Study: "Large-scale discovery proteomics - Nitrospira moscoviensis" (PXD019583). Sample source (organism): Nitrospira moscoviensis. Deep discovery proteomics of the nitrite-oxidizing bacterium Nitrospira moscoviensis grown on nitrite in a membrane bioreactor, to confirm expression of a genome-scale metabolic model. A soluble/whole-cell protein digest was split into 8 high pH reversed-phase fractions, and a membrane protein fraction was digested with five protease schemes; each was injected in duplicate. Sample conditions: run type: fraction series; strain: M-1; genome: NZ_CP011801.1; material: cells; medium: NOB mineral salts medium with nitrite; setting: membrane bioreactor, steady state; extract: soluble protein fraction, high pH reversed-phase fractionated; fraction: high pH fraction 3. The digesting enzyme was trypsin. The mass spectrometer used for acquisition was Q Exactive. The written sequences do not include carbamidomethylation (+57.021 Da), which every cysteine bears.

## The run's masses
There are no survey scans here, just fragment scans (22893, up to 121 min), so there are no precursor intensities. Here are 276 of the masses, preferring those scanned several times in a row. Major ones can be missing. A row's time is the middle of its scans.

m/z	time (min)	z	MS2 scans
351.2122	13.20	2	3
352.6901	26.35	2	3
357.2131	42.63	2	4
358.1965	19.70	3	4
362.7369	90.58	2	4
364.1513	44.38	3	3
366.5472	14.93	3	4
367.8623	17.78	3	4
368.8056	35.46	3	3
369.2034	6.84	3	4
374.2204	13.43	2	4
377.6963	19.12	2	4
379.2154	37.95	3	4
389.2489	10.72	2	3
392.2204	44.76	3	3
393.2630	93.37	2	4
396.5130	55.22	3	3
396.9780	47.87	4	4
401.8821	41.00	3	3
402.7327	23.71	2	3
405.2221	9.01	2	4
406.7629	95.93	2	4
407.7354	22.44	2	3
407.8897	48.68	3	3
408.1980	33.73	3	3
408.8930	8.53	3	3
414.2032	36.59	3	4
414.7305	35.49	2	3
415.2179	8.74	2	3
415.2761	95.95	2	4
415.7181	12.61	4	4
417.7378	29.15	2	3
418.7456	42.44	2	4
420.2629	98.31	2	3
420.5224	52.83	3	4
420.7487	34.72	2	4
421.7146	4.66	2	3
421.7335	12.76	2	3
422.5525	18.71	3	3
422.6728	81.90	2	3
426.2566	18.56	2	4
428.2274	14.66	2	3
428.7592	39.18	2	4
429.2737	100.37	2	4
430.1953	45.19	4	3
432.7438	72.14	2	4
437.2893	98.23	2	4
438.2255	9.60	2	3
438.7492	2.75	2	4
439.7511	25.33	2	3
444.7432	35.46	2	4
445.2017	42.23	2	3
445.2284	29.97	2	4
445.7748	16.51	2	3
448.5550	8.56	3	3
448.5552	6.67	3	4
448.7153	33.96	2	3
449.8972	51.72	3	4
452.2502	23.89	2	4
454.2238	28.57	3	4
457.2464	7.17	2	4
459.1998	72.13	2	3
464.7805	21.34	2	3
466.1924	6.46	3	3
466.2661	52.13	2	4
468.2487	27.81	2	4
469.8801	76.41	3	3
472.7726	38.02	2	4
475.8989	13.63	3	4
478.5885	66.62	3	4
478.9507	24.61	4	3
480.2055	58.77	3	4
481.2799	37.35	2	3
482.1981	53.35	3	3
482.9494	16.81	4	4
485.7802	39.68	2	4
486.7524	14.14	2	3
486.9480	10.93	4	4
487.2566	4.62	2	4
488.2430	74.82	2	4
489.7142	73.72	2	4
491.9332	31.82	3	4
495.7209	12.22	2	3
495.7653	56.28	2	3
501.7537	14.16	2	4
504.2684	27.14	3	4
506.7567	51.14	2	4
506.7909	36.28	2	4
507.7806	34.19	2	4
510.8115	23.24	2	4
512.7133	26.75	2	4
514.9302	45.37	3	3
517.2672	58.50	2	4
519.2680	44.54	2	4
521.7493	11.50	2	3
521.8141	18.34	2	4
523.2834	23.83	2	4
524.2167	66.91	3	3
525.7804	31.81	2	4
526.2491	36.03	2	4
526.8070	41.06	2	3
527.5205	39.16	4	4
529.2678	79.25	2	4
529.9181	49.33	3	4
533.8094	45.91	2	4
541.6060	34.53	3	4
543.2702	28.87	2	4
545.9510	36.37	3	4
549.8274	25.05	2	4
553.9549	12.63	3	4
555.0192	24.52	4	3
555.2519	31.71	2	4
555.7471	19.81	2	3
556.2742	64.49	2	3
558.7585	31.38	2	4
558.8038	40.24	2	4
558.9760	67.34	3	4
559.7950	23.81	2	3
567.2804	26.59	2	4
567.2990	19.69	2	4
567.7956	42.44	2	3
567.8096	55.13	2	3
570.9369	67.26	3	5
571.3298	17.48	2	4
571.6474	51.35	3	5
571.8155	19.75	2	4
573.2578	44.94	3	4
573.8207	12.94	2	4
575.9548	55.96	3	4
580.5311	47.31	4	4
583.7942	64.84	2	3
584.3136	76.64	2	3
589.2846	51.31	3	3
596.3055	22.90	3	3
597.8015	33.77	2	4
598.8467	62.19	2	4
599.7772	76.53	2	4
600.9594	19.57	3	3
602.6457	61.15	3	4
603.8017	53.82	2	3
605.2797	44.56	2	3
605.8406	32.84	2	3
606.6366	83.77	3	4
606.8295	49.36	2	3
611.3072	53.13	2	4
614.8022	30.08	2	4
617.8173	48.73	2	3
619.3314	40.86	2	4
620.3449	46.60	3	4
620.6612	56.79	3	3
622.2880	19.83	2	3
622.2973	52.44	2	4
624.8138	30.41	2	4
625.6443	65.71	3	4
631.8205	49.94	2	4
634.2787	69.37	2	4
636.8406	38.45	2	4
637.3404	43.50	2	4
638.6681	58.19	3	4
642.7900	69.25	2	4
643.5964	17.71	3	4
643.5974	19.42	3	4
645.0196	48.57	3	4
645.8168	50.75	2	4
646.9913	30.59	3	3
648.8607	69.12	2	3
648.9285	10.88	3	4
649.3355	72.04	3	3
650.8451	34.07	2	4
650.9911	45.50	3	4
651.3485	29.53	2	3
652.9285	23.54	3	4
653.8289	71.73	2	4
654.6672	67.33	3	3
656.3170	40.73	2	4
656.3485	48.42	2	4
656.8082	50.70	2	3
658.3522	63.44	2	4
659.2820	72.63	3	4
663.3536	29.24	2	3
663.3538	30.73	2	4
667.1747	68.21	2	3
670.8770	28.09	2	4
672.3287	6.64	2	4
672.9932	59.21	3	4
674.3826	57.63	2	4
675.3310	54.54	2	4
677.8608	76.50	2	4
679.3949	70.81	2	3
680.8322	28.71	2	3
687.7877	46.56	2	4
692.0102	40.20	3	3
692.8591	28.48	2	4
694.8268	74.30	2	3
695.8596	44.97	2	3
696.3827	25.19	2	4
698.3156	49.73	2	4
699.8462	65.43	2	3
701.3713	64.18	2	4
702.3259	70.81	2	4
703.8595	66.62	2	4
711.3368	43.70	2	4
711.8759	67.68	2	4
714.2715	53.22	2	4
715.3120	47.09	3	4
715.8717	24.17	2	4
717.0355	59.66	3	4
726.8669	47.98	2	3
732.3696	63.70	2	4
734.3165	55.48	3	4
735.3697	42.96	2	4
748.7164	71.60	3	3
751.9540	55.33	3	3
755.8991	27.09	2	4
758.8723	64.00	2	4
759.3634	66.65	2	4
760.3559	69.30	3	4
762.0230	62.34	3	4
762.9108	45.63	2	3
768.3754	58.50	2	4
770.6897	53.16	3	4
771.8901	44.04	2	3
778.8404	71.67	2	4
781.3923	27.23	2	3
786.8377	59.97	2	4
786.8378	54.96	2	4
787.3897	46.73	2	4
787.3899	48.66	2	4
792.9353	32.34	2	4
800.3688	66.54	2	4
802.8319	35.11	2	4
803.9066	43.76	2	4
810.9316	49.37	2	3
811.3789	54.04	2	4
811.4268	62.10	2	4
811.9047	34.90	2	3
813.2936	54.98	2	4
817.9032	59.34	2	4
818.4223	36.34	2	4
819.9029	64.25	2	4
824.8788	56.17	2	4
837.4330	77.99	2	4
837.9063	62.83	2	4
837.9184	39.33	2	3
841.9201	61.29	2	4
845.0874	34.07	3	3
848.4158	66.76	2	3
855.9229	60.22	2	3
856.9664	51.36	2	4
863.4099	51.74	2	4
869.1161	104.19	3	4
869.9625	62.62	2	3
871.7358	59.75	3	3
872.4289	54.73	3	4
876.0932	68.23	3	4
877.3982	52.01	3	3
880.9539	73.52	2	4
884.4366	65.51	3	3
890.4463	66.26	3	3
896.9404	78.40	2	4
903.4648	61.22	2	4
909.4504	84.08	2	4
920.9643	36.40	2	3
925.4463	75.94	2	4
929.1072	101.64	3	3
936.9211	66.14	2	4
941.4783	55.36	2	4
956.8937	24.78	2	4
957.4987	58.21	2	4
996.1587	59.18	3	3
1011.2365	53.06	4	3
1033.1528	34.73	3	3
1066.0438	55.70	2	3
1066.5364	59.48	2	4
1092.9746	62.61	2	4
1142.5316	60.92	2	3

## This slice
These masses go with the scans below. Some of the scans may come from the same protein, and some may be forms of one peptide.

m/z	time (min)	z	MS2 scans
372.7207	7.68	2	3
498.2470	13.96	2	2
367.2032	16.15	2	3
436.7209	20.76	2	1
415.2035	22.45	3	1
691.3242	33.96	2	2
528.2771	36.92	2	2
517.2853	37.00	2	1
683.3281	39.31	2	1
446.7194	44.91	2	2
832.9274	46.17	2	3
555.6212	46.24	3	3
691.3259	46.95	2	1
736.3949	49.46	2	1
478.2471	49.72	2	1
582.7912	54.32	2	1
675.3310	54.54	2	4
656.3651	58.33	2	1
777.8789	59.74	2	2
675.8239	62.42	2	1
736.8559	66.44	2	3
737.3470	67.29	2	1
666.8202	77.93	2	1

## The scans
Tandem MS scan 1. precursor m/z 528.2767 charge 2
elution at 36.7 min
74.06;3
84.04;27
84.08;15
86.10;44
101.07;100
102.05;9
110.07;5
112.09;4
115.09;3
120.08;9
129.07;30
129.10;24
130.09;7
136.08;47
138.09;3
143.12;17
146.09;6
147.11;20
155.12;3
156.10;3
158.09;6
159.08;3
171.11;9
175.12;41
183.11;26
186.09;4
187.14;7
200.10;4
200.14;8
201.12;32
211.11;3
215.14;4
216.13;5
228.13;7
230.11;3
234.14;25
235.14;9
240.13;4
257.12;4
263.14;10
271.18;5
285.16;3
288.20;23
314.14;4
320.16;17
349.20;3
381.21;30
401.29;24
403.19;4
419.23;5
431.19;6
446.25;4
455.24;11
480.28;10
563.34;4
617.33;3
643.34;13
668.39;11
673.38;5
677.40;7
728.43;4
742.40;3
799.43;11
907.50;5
Ion assignments:
mz,ion
147.11,y1
234.14,y2
381.21,y3
480.28,y4
643.34,y5
799.43,y7
129.07,b2
257.12,b3
314.14,b4
129.10,y1-H2O
130.09,y1-NH3
216.13,y2-H2O
455.24,y8-H2O++
101.07,a2
158.09,int QG-CO
186.09,int QG
200.10,int AQ
235.14,int VY-CO
263.14,int VY
285.16,int QGV
320.16,int GVY
419.23,int GVYV
84.04,Imm-Q-NH3
84.08,Imm-K-NH3
120.08,Imm-F
136.08,Imm-Y
Plausible peptides: {"GAQGVYVFSK": 0.99}
From: Alginate export domain-containing protein (NITMOv2_4425, A0A0K2GIM6)

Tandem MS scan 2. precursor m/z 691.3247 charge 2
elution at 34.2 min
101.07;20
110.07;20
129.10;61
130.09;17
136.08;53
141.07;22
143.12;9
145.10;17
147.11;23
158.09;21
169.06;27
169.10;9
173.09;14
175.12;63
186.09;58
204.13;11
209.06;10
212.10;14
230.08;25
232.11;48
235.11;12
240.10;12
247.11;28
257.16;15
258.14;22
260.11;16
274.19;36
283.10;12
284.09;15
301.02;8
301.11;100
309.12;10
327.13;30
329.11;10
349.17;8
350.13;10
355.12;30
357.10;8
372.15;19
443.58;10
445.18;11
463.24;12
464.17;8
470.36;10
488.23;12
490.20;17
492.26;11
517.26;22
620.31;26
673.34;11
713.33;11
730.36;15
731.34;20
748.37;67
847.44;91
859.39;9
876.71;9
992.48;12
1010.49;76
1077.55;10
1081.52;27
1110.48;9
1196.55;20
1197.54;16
Ion assignments:
mz,ion
175.12,y1
274.19,y2
492.26,y3
620.31,y4
748.37,y5
847.44,y6
1010.49,y7
1081.52,y8
1196.55,y9
186.09,b2
301.11,b3
372.15,b4
257.16,y2-NH3
731.34,y5-NH3
169.06,b2-NH3
283.10,b3-H2O
284.09,b3-NH3
355.12,b4-NH3
158.09,a2
230.08,int ND
235.11,int AY
350.13,int DAY
464.17,int NDAY
101.07,Imm-Q
136.08,Imm-Y
Plausible peptides: {"ANDAYVQQW[+31.9898]VR": 0.90}
From: Alginate export domain-containing protein (NITMOv2_4425, A0A0K2GIM6)

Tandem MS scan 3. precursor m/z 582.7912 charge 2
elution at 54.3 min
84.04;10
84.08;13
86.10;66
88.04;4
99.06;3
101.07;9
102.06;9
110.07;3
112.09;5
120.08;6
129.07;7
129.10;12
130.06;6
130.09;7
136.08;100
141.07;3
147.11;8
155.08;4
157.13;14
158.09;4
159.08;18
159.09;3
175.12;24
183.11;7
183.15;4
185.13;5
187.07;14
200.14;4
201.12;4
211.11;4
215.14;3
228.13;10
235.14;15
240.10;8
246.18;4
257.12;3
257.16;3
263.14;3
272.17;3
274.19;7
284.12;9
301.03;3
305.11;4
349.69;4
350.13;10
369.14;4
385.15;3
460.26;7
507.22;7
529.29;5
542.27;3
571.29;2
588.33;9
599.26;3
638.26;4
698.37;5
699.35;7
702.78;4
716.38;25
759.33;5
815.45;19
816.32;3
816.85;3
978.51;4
Ion assignments:
mz,ion
175.12,y1
274.19,y2
460.26,y3
588.33,y4
716.38,y5
815.45,y6
978.51,y7
187.07,b2
350.13,b3
158.09,y1-NH3
257.16,y2-NH3
571.29,y4-NH3
699.35,y5-NH3
88.04,a1
159.08,a2
200.14,int VQ-CO
228.13,int VQ
235.14,int YV-CO
257.12,int QQ
263.14,int YV
542.27,int VQQW
84.04,Imm-Q-NH3
101.07,Imm-Q
112.09,Imm-R-NH3
136.08,Imm-Y
159.09,Imm-W
Plausible peptides: {"DAYVQQWVR": 0.99}
From: Alginate export domain-containing protein (NITMOv2_4425, A0A0K2GIM6)

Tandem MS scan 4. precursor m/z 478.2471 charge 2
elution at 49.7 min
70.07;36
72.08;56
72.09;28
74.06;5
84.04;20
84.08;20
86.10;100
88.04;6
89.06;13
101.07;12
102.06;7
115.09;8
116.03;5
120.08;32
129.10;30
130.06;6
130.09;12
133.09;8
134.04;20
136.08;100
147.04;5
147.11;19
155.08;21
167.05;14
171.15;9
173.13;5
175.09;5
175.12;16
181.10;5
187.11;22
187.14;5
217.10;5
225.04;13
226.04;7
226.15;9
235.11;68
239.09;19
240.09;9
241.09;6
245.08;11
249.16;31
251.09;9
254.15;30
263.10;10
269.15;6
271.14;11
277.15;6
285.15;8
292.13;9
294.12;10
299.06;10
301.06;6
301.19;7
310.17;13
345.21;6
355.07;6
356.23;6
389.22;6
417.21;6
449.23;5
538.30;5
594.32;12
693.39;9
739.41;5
Ion assignments:
mz,ion
147.11,y1
310.17,y2
269.15,y4++
594.32,y5
693.39,y6
263.10,b2
129.10,y1-H2O
130.09,y1-NH3
88.04,a1
235.11,a2
249.16,int IY-CO
271.14,int VGN
277.15,int IY
285.15,int GNI
72.08,Imm-V
84.08,Imm-K-NH3
86.10,Imm-L/I
120.08,Imm-F
136.08,Imm-Y
Plausible peptides: {"DFVGNIYK": 0.98}
From: Ribonuclease G (rng, A0A0K2G8M1)

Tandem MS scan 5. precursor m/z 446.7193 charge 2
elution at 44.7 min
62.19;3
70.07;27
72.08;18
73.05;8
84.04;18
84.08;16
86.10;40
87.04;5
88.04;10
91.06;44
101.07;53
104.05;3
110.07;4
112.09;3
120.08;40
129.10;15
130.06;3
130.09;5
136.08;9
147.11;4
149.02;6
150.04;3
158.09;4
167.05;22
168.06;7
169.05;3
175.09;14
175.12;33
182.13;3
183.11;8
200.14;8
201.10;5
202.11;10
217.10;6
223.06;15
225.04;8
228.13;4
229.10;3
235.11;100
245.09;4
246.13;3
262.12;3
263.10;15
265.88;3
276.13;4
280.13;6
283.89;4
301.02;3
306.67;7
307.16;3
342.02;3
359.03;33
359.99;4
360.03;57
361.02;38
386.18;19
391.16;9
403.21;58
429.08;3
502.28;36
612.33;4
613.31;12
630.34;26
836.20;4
Ion assignments:
mz,ion
175.12,y1
403.21,y3
502.28,y4
630.34,y5
263.10,b2
391.16,b3
158.09,y1-NH3
386.18,y3-NH3
613.31,y5-NH3
245.09,b2-H2O
88.04,a1
235.11,a2
200.14,int QV-CO
201.10,int PM-CO
228.13,int QV
229.10,int PM
276.13,int FQ
70.07,Imm-P
72.08,Imm-V
84.04,Imm-Q-NH3
101.07,Imm-Q
104.05,Imm-M
112.09,Imm-R-NH3
120.08,Imm-F
Plausible peptides: {"DFQVPMR": 0.95}
From: DNA-directed RNA polymerase subunit alpha (rpoA, A0A0K2G9L2)

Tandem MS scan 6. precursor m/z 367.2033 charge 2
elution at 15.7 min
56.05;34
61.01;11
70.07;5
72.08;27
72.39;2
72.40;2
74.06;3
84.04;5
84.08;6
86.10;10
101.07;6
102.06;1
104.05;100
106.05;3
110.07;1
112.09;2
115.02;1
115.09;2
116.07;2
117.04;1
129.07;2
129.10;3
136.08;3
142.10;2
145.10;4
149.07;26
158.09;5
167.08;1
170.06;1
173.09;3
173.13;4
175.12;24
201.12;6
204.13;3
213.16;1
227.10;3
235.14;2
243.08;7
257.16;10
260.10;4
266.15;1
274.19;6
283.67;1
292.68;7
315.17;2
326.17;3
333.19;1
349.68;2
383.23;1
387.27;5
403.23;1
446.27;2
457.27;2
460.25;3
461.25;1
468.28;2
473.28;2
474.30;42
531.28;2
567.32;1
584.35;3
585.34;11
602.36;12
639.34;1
Ion assignments: none made
Plausible peptides: no peptide assigned

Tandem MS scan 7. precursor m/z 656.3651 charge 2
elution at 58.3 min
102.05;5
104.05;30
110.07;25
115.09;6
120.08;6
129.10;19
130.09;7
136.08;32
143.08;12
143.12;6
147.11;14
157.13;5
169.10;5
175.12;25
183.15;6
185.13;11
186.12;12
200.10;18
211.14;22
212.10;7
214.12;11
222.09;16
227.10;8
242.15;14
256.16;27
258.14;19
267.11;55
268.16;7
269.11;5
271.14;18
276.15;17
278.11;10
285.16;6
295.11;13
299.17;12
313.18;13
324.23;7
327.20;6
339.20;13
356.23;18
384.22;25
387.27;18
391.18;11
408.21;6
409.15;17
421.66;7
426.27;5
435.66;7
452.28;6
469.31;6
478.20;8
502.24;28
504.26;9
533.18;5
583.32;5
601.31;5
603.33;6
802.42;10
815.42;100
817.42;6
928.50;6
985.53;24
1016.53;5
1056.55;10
Ion assignments:
mz,ion
175.12,y1
387.27,y3
815.42,y7
408.21,y7++
928.50,y8
985.53,y9
143.08,b2
256.16,b3
327.20,b4
384.22,b5
115.09,a2
356.23,a5
242.15,int LAG
268.16,int GIP
313.18,int ALAG
339.20,int AGIP
102.05,Imm-E
Plausible peptides: {"AALAGIPSEDIVR": 0.99}
From: RND-type efflux transporter, transmembrane pump (NITMOv2_3976, A0A0K2GHC6)

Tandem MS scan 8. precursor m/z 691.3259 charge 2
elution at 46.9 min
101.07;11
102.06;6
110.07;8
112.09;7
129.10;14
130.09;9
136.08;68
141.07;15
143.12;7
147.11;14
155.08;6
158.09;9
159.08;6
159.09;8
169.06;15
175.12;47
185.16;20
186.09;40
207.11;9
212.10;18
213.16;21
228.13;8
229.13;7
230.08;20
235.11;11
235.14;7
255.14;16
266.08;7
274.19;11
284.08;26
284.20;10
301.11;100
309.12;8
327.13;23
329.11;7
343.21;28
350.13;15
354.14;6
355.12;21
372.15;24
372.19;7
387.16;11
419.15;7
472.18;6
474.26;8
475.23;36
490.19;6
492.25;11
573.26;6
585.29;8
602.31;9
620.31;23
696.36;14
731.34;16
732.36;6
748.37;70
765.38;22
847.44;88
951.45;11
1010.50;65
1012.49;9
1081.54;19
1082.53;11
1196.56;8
Same precursor as scan 2, but 13 min later. Shared peaks include that scan's y2, y3, y4, y5, y6, y7, y8 and y9.
Ion assignments:
mz,ion
175.12,y1
274.19,y2
492.25,y3
620.31,y4
748.37,y5
847.44,y6
1010.50,y7
1081.54,y8
1196.56,y9
186.09,b2
301.11,b3
372.15,b4
475.23,y3-NH3
731.34,y5-NH3
169.06,b2-NH3
284.08,b3-NH3
354.14,b4-H2O
355.12,b4-NH3
158.09,a2
207.11,int AY-CO
228.13,int VQ
230.08,int ND
235.11,int AY
350.13,int DAY
101.07,Imm-Q
112.09,Imm-R-NH3
136.08,Imm-Y
159.09,Imm-W
Plausible peptides: {"ANDAYVQQW[+31.9898]VR": 0.90}
From: Alginate export domain-containing protein (NITMOv2_4425, A0A0K2GIM6)

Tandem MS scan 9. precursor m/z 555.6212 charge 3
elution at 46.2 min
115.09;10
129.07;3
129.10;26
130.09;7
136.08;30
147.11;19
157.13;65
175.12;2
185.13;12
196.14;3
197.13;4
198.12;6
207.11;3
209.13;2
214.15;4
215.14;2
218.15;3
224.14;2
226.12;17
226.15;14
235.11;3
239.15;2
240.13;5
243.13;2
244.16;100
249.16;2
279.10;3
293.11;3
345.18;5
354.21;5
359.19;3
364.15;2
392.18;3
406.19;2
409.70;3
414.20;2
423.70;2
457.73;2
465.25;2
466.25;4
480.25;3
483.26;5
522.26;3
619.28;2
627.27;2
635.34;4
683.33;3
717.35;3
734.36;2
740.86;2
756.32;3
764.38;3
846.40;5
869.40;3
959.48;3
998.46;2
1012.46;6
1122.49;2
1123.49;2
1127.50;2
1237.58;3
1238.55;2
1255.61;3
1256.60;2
Ion assignments:
mz,ion
147.11,y1
244.16,y2
359.19,y3
522.26,y4
635.34,y5
764.38,y6
1255.61,y10
740.86,y12++
185.13,b2
129.10,y1-H2O
130.09,y1-NH3
226.15,y2-H2O
683.33,y11-H2O++
157.13,a2
198.12,int PQ-CO
207.11,int AY-CO
215.14,int EL-CO
226.12,int PQ
235.11,int AY
243.13,int EL
279.10,int YD
293.11,int YE
354.21,int PQK
364.15,int EAY
392.18,int LYD
406.19,int YEL
483.26,int PQKE
717.35,int PQKEAY
136.08,Imm-Y
Plausible peptides: {"AIPQKEAYELYDPK": 0.99}
From: Alginate export domain-containing protein (NITMOv2_4425, A0A0K2GIM6)

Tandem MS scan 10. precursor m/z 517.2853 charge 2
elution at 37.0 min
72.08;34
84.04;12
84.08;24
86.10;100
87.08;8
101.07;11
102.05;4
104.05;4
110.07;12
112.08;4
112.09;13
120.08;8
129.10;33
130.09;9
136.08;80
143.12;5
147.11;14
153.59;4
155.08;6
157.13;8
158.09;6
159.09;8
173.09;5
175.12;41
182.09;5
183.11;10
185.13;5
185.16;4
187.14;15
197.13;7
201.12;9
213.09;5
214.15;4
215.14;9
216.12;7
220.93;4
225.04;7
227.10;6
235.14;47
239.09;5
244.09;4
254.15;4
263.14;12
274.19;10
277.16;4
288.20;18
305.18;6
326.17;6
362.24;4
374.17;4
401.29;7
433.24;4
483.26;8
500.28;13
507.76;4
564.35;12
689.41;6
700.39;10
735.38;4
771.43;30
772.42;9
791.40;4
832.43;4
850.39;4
Ion assignments:
mz,ion
175.12,y1
274.19,y2
500.28,y4
700.39,y6
771.43,y7
263.14,b2
158.09,y1-NH3
483.26,y4-NH3
235.14,a2
326.17,int VPE
72.08,Imm-V
84.04,Imm-E-H2O
102.05,Imm-E
112.09,Imm-R-NH3
136.08,Imm-Y
Plausible peptides: {"YVATVPEVR": 0.99}
From: RND-type efflux transporter, transmembrane pump (NITMOv2_3976, A0A0K2GHC6)

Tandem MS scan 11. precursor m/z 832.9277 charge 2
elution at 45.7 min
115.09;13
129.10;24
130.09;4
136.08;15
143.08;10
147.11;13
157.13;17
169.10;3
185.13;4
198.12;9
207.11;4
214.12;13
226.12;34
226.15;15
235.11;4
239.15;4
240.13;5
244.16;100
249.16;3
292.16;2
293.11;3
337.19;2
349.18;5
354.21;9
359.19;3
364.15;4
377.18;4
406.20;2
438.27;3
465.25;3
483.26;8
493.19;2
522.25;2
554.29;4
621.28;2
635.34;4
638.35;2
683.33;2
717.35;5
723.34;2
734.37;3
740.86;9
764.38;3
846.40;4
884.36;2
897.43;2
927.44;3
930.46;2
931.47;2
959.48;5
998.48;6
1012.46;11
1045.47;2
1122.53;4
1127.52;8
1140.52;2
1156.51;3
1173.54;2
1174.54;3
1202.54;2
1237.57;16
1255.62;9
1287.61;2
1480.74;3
Same neutral mass as scan 9, at another charge and at about the same time. Shared peaks include that scan's y1, y2, y3, y4, y5, y6, y10 and y12++.
Ion assignments:
mz,ion
147.11,y1
244.16,y2
359.19,y3
522.25,y4
635.34,y5
764.38,y6
927.44,y7
998.48,y8
1127.52,y9
1255.62,y10
1480.74,y12
740.86,y12++
185.13,b2
129.10,y1-H2O
130.09,y1-NH3
226.15,y2-H2O
683.33,y11-H2O++
157.13,a2
198.12,int PQ-CO
207.11,int AY-CO
226.12,int PQ
235.11,int AY
293.11,int YE
354.21,int PQK
364.15,int EAY
406.20,int YEL
483.26,int PQKE
493.19,int EAYE
554.29,int PQKEA
717.35,int PQKEAY
136.08,Imm-Y
Plausible peptides: {"AIPQKEAYELYDPK": 0.99}
From: Alginate export domain-containing protein (NITMOv2_4425, A0A0K2GIM6)

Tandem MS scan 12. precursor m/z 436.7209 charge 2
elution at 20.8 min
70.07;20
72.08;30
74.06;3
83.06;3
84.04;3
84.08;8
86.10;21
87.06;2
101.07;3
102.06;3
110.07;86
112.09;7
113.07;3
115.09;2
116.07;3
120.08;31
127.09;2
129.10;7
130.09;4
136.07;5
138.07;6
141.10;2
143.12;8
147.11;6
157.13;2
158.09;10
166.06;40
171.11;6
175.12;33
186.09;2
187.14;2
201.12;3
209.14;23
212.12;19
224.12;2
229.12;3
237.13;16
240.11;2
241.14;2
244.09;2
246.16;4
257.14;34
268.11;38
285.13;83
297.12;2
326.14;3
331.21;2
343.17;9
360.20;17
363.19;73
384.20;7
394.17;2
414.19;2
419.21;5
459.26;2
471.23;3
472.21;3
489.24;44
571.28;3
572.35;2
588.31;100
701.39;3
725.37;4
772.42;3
Ion assignments:
mz,ion
175.12,y1
246.16,y2
360.20,y3
489.24,y4
588.31,y5
725.37,y6
363.19,y6++
285.13,b2
384.20,b3
158.09,y1-NH3
471.23,y4-H2O
472.21,y4-NH3
571.28,y5-NH3
257.14,a2
186.09,int NA
201.12,int VE-CO
209.14,int HV-CO
229.12,int VE
237.13,int HV
244.09,int EN
414.19,int VENA
72.08,Imm-V
84.04,Imm-E-H2O
87.06,Imm-N
102.06,Imm-E
110.07,Imm-H
112.09,Imm-R-NH3
120.08,Imm-F
Plausible peptides: {"FHVENAR": 0.99}
From: DNA-directed RNA polymerase subunit alpha (rpoA, A0A0K2G9L2)

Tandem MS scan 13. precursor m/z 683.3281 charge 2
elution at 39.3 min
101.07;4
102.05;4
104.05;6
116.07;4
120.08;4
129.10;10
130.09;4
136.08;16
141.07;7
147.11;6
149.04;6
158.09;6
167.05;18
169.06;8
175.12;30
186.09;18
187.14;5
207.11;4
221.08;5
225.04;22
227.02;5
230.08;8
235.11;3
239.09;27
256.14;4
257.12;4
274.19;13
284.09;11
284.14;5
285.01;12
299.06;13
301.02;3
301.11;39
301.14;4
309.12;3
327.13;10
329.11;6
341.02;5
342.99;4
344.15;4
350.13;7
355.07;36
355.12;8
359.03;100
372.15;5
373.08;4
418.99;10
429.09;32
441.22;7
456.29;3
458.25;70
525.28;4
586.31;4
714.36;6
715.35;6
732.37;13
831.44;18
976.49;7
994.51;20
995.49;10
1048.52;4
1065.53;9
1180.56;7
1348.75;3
Relative to scan 2, this peptide measures about 15.99 Da lighter. The peaks in common include scan 2's b2, b3, b4, y1 and y2. Shifted by that mass: that scan's y5 to 732.37, y6 to 831.44, y7 to 994.51, y8 to 1065.53, y9 to 1180.56.
Ion assignments:
mz,ion
175.12,y1
274.19,y2
732.37,y5
831.44,y6
994.51,y7
1065.53,y8
1180.56,y9
186.09,b2
301.11,b3
372.15,b4
458.25,y3-H2O
586.31,y4-H2O
715.35,y5-NH3
1048.52,y8-NH3
169.06,b2-NH3
284.09,b3-NH3
355.12,b4-NH3
158.09,a2
344.15,a4
350.13,int DAY
101.07,Imm-Q
136.08,Imm-Y
Plausible peptides: {"ANDAYVQQW[+15.9949]VR": 0.70}
From: Alginate export domain-containing protein (NITMOv2_4425, A0A0K2GIM6), if the peptide is right

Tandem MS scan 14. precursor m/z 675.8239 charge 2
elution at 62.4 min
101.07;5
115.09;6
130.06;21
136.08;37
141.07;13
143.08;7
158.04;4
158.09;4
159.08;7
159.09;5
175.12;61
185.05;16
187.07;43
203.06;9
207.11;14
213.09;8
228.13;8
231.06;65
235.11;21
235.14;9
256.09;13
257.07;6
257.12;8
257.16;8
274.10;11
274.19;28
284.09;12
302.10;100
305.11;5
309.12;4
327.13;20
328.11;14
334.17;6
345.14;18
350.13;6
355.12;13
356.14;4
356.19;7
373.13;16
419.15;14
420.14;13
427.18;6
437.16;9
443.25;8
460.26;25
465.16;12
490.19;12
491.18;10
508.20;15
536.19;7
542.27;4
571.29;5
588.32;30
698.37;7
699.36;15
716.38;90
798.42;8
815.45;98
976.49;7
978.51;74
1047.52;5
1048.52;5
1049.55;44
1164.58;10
Compared with scan 3, this peptide measures about 186.07 Da heavier. Recurring here: that scan's y1, y2, y3, y4, y5, y6 and y7. Shifted by that mass: that scan's b2 to 373.13 (b4 here).
Ion assignments:
mz,ion
175.12,y1
274.19,y2
460.26,y3
588.32,y4
716.38,y5
815.45,y6
978.51,y7
1049.55,y8
1164.58,y9
187.07,b2
302.10,b3
373.13,b4
158.09,y1-NH3
257.16,y2-NH3
571.29,y4-NH3
699.36,y5-NH3
798.42,y6-NH3
284.09,b3-H2O
355.12,b4-H2O
159.08,a2
274.10,a3
345.14,a4
203.06,int N[+0.9840]D-CO
207.11,int AY-CO
228.13,int VQ
231.06,int N[+0.9840]D
235.11,int AY
257.12,int QQ
334.17,int AYV
350.13,int DAY
356.19,int VQQ
465.16,int N[+0.9840]DAY
542.27,int VQQW
101.07,Imm-Q
136.08,Imm-Y
159.09,Imm-W
Plausible peptides: {"AN[+0.9840]DAYVQQWVR": 0.98}
From: Alginate export domain-containing protein (NITMOv2_4425, A0A0K2GIM6)

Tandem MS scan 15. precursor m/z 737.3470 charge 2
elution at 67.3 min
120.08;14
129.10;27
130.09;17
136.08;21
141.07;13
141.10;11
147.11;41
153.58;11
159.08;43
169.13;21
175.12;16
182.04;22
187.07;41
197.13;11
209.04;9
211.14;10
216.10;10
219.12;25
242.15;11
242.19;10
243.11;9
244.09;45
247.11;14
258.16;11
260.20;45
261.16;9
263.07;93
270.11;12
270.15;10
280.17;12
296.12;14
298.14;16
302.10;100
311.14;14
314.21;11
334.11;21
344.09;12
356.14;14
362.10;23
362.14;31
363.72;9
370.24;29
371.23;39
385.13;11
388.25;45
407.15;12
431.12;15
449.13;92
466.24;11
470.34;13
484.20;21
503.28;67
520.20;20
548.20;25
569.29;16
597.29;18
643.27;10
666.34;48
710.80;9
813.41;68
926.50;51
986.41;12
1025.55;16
Ion assignments:
mz,ion
147.11,y1
260.20,y2
388.25,y3
503.28,y4
666.34,y5
813.41,y6
926.50,y7
1025.55,y8
187.07,b2
302.10,b3
449.13,b4
548.20,b5
129.10,y1-H2O
130.09,y1-NH3
242.19,y2-H2O
370.24,y3-H2O
371.23,y3-NH3
385.13,b4-CH4SO
431.12,b4-H2O
484.20,b5-CH4SO
597.29,b6-CH4SO
643.27,b6-H2O
159.08,a2
520.20,a5
216.10,int N[+0.9840]Q-CO
219.12,int M[+15.9949]V-CO
242.15,int QI
244.09,int N[+0.9840]Q
247.11,int M[+15.9949]V
261.16,int IF
263.07,int DM[+15.9949]
311.14,int FY
334.11,int ADM[+15.9949]
362.14,int DM[+15.9949]V
407.15,int YN[+0.9840]Q
120.08,Imm-F
136.08,Imm-Y
Plausible peptides: {"DADM[+15.9949]VIFYN[+0.9840]QIK": 0.98}
From: Alginate export domain-containing protein (NITMOv2_4425, A0A0K2GIM6)

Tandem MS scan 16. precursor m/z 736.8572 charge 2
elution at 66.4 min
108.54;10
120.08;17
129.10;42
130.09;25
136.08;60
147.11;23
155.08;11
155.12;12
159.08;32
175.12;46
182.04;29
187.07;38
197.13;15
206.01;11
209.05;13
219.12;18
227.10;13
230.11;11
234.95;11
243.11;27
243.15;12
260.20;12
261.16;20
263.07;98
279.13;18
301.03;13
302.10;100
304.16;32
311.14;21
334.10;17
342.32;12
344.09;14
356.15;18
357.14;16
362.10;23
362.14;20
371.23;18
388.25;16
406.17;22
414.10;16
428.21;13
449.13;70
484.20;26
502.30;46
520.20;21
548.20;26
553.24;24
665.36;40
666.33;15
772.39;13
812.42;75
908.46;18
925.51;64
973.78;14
Against scan 15, the neutral mass is about 0.98 Da lighter. Shared peaks include scan 15's b2, b3, b4, b5, y1, y2 and y3. Moved by the same mass: scan 15's y4 to 502.30, y5 to 665.36, y6 to 812.42, y7 to 925.51.
Ion assignments:
mz,ion
147.11,y1
260.20,y2
388.25,y3
502.30,y4
665.36,y5
812.42,y6
925.51,y7
187.07,b2
302.10,b3
449.13,b4
548.20,b5
129.10,y1-H2O
130.09,y1-NH3
371.23,y3-NH3
484.20,b5-CH4SO
159.08,a2
520.20,a5
243.11,int NQ
261.16,int IF
263.07,int DM[+15.9949]
311.14,int FY
334.10,int ADM[+15.9949]
362.14,int DM[+15.9949]V
406.17,int YNQ
553.24,int FYNQ
120.08,Imm-F
136.08,Imm-Y
Plausible peptides: {"DADM[+15.9949]VIFYNQIK": 0.99}
From: Alginate export domain-containing protein (NITMOv2_4425, A0A0K2GIM6)

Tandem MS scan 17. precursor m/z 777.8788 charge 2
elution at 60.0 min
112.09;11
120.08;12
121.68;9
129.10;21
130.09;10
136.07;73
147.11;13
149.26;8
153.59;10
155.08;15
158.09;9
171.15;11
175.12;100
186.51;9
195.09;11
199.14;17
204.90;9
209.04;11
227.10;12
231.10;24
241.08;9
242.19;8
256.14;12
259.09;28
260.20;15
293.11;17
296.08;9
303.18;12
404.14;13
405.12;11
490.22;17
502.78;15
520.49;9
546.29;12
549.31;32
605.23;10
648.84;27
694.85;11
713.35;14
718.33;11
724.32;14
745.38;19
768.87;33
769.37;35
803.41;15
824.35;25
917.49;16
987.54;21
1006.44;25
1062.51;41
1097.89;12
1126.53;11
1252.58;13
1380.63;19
Ion assignments:
mz,ion
175.12,y1
303.18,y2
549.31,y4
502.78,y8++
648.84,y10++
713.35,y11++
259.09,b2
1006.44,b8
1252.58,b10
1380.63,b11
158.09,y1-NH3
803.41,y6-NH3
987.54,y8-NH3
241.08,b2-H2O
404.14,b3-H2O
231.10,a2
768.87,p-H2O++
769.37,p-NH3++
293.11,int EY
112.09,Imm-R-NH3
120.08,Imm-F
136.07,Imm-Y
Plausible peptides: {"EEYEAIRDFVQR": 0.99}
From: Ribonuclease G (rng, A0A0K2G8M1)

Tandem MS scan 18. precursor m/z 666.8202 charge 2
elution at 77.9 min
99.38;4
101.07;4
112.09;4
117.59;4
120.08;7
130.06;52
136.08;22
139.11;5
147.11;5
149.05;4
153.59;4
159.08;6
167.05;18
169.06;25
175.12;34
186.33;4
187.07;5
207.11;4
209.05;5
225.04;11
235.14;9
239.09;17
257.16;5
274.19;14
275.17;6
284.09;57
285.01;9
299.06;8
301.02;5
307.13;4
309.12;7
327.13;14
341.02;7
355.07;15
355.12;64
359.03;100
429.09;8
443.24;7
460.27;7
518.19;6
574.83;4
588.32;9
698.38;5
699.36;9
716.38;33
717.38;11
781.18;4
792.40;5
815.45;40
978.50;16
Against scan 14, this peptide measures about 18.01 Da lighter. Shared peaks include scan 14's y1, y2, y3, y5 and y6. Shifted by that mass: that scan's b2 to 169.06, b3 to 284.09, b4 to 355.12.
Ion assignments:
mz,ion
175.12,y1
274.19,y2
460.27,y3
716.38,y5
815.45,y6
169.06,b2
284.09,b3
355.12,b4
518.19,b5
257.16,y2-NH3
443.24,y3-NH3
699.36,y5-NH3
327.13,a4
159.08,int DA-CO
187.07,int DA
101.07,Imm-Q
112.09,Imm-R-NH3
136.08,Imm-Y
Plausible peptides: {"AN[-17.0265]DAYVQQWVR": 0.75}
From: Alginate export domain-containing protein (NITMOv2_4425, A0A0K2GIM6), if the peptide is right

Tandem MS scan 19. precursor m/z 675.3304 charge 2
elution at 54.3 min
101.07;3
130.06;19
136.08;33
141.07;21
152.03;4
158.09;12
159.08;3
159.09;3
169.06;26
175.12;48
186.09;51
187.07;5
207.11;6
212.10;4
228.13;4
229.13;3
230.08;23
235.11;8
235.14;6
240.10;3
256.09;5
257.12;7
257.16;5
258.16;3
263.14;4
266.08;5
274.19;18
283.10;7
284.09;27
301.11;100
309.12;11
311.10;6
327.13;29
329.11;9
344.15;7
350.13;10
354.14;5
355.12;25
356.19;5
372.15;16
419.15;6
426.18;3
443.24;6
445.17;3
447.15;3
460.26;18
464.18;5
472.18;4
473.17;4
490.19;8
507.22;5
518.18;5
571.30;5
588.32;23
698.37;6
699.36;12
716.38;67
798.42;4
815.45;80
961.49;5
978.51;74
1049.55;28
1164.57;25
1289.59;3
Compared with scan 14, this peptide measures about 0.99 Da lighter. Shared peaks include scan 14's y2, y3, y4, y5, y6, y7, y8 and y9. Moved by the same mass: that scan's b2 to 186.09, b3 to 301.11, b4 to 372.15.
Ion assignments:
mz,ion
175.12,y1
274.19,y2
460.26,y3
588.32,y4
716.38,y5
815.45,y6
978.51,y7
1049.55,y8
1164.57,y9
186.09,b2
301.11,b3
372.15,b4
257.16,y2-NH3
571.30,y4-NH3
699.36,y5-NH3
798.42,y6-NH3
961.49,y7-NH3
169.06,b2-NH3
283.10,b3-H2O
284.09,b3-NH3
354.14,b4-H2O
355.12,b4-NH3
518.18,b5-NH3
158.09,a2
344.15,a4
159.08,int DA-CO
187.07,int DA
207.11,int AY-CO
228.13,int VQ
229.13,int QQ-CO
230.08,int ND
235.11,int AY
235.14,int YV-CO
257.12,int QQ
263.14,int YV
350.13,int DAY
356.19,int VQQ
464.18,int NDAY
101.07,Imm-Q
136.08,Imm-Y
159.09,Imm-W
Plausible peptides: {"ANDAYVQQWVR": 0.99}
From: Alginate export domain-containing protein (NITMOv2_4425, A0A0K2GIM6)

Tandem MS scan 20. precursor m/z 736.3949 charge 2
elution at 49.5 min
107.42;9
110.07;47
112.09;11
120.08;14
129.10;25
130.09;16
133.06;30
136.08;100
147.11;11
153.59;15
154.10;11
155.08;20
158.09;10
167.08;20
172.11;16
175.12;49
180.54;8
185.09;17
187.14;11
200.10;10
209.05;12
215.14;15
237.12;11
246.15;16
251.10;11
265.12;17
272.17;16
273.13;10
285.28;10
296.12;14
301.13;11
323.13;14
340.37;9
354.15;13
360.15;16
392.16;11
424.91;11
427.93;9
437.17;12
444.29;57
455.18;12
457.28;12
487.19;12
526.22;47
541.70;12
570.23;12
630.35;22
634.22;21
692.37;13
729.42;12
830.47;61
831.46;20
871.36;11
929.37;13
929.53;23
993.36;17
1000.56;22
Ion assignments:
mz,ion
175.12,y1
444.29,y4
630.35,y6
729.42,y7
830.47,y8
929.53,y9
1000.56,y10
200.10,b2
158.09,y1-NH3
455.18,b5-NH3
526.22,b6-NH3
172.11,a2
112.09,Imm-R-NH3
Plausible peptides: {"QAGTNAVTVADGVIR": 0.99}
From: RND-type efflux transporter, transmembrane pump (NITMOv2_3976, A0A0K2GHC6)

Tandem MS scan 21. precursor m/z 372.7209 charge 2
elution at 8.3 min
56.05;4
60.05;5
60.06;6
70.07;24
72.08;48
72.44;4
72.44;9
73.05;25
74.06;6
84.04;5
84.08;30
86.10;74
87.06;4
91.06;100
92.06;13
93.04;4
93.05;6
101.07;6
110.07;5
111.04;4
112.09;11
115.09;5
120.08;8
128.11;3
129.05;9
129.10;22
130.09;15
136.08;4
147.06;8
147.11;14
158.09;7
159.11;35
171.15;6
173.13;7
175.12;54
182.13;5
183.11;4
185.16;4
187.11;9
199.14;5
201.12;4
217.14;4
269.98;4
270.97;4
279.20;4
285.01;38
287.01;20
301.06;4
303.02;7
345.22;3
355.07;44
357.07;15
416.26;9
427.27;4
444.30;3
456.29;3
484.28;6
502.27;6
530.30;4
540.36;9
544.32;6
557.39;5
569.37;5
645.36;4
Ion assignments:
mz,ion
175.12,y1
345.22,y3
416.26,y4
544.32,y5
645.36,y6
201.12,b2
158.09,y1-NH3
183.11,b2-H2O
173.13,a2
72.08,Imm-V
74.06,Imm-T
84.04,Imm-Q-NH3
86.10,Imm-L/I
101.07,Imm-Q
112.09,Imm-R-NH3
Plausible peptides: {"VTQALGR": 0.99}
From: RND-type efflux transporter, transmembrane pump (NITMOv2_3976, A0A0K2GHC6)

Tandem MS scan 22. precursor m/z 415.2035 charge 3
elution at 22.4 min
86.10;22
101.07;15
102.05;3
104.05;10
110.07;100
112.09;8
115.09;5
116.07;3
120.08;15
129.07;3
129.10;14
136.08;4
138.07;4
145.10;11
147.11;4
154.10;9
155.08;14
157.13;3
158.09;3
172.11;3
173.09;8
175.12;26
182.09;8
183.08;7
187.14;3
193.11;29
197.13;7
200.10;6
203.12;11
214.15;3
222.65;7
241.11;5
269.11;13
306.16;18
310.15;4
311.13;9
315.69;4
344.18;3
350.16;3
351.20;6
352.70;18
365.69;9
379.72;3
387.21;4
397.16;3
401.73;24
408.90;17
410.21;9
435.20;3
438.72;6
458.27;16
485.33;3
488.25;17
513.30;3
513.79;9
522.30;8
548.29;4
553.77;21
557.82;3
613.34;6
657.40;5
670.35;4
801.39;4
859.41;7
Ion assignments:
mz,ion
175.12,y1
306.16,y2
435.20,y3
548.29,y4
352.70,y5++
410.21,y6++
438.72,y7++
488.25,y8++
553.77,y9++
269.11,b2
158.09,y1-NH3
344.18,y5-NH3++
801.39,y6-H2O
859.41,y7-NH3
350.16,b3-H2O
241.11,a2
86.10,Imm-L/I
102.05,Imm-E
104.05,Imm-M
110.07,Imm-H
112.09,Imm-R-NH3
Plausible peptides: {"HMVGN[+0.9840]RIEMR": 0.99}
From: Alginate export domain-containing protein (NITMOv2_4425, A0A0K2GIM6)

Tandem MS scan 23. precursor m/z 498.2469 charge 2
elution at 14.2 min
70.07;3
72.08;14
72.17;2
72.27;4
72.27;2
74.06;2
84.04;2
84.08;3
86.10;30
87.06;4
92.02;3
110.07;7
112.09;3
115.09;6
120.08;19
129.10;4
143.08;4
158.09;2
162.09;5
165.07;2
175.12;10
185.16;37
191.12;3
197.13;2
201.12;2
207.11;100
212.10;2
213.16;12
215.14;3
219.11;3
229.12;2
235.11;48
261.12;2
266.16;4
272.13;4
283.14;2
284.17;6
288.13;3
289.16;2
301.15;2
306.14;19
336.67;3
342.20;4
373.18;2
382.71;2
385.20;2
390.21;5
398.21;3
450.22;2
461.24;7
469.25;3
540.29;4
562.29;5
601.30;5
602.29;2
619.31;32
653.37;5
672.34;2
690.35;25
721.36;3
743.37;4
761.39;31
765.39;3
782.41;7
Ion assignments:
mz,ion
175.12,y1
289.16,y2
390.21,y3
461.24,y4
562.29,y5
619.31,y6
690.35,y7
761.39,y8
235.11,b2
306.14,b3
158.09,y1-NH3
272.13,y2-NH3
373.18,y3-NH3
601.30,y6-H2O
602.29,y6-NH3
301.15,y6-H2O++
672.34,y7-H2O
336.67,y7-H2O++
743.37,y8-H2O
288.13,b3-H2O
207.11,a2
115.09,int AA-CO
143.08,int AA
191.12,int FA-CO
219.11,int FA
74.06,Imm-T
87.06,Imm-N
112.09,Imm-R-NH3
120.08,Imm-F
Plausible peptides: {"SFAAGTATNR": 0.99}
From: Alginate export domain-containing protein (NITMOv2_4425, A0A0K2GIM6)

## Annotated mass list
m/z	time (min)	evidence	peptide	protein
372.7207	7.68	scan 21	VTQALGR	RND-type efflux transporter, transmembrane pump (A0A0K2GHC6)
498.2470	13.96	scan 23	SFAAGTATNR	Alginate export domain-containing protein (A0A0K2GIM6)
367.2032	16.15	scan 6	no label	-
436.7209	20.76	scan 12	FHVENAR	rpoA
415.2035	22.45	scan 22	HMVGN[+0.9840]RIEMR	Alginate export domain-containing protein (A0A0K2GIM6)
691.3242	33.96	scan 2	ANDAYVQQW[+31.9898]VR	Alginate export domain-containing protein (A0A0K2GIM6)
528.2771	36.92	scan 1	GAQGVYVFSK	Alginate export domain-containing protein (A0A0K2GIM6)
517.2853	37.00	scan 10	YVATVPEVR	RND-type efflux transporter, transmembrane pump (A0A0K2GHC6)
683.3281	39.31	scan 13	ANDAYVQQW[+15.9949]VR (uncertain)	Alginate export domain-containing protein (A0A0K2GIM6), if the peptide is right
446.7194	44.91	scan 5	DFQVPMR	rpoA
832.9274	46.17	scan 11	AIPQKEAYELYDPK	Alginate export domain-containing protein (A0A0K2GIM6)
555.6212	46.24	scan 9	AIPQKEAYELYDPK	Alginate export domain-containing protein (A0A0K2GIM6)
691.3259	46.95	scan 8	ANDAYVQQW[+31.9898]VR	Alginate export domain-containing protein (A0A0K2GIM6)
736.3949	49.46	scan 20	QAGTNAVTVADGVIR	RND-type efflux transporter, transmembrane pump (A0A0K2GHC6)
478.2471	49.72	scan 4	DFVGNIYK	rng
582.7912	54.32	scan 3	DAYVQQWVR	Alginate export domain-containing protein (A0A0K2GIM6)
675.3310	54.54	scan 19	ANDAYVQQWVR	Alginate export domain-containing protein (A0A0K2GIM6)
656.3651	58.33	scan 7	AALAGIPSEDIVR	RND-type efflux transporter, transmembrane pump (A0A0K2GHC6)
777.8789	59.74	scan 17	EEYEAIRDFVQR	rng
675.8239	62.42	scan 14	AN[+0.9840]DAYVQQWVR	Alginate export domain-containing protein (A0A0K2GIM6)
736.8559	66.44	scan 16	DADM[+15.9949]VIFYNQIK	Alginate export domain-containing protein (A0A0K2GIM6)
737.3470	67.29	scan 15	DADM[+15.9949]VIFYN[+0.9840]QIK	Alginate export domain-containing protein (A0A0K2GIM6)
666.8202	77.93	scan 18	AN[-17.0265]DAYVQQWVR (uncertain)	Alginate export domain-containing protein (A0A0K2GIM6), if the peptide is right

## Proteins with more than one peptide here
- Scans 1, 2, 3, 8, 9, 11, 14, 15, 16, 19, 22 and 23: 7 peptides of Alginate export domain-containing protein (NITMOv2_4425, A0A0K2GIM6). These scans cover residues 54-67, 107-116, 122-132, 294-305, 344-353 and 498-507 of its 568 residues. Scans 13 and 18 may belong here too.
- Scans 4 and 17: 2 peptides of Ribonuclease G (rng, A0A0K2G8M1). These scans cover residues 36-43 and 250-261 of its 502 residues.
- Scans 5 and 12: 2 peptides of DNA-directed RNA polymerase subunit alpha (rpoA, A0A0K2G9L2). These scans cover residues 7-13 and 183-189 of its 332 residues.
- Scans 7, 10, 20 and 21: 4 peptides of RND-type efflux transporter, transmembrane pump (NITMOv2_3976, A0A0K2GHC6). These scans cover residues 310-324, 604-619 and 754-766 of its 1097 residues.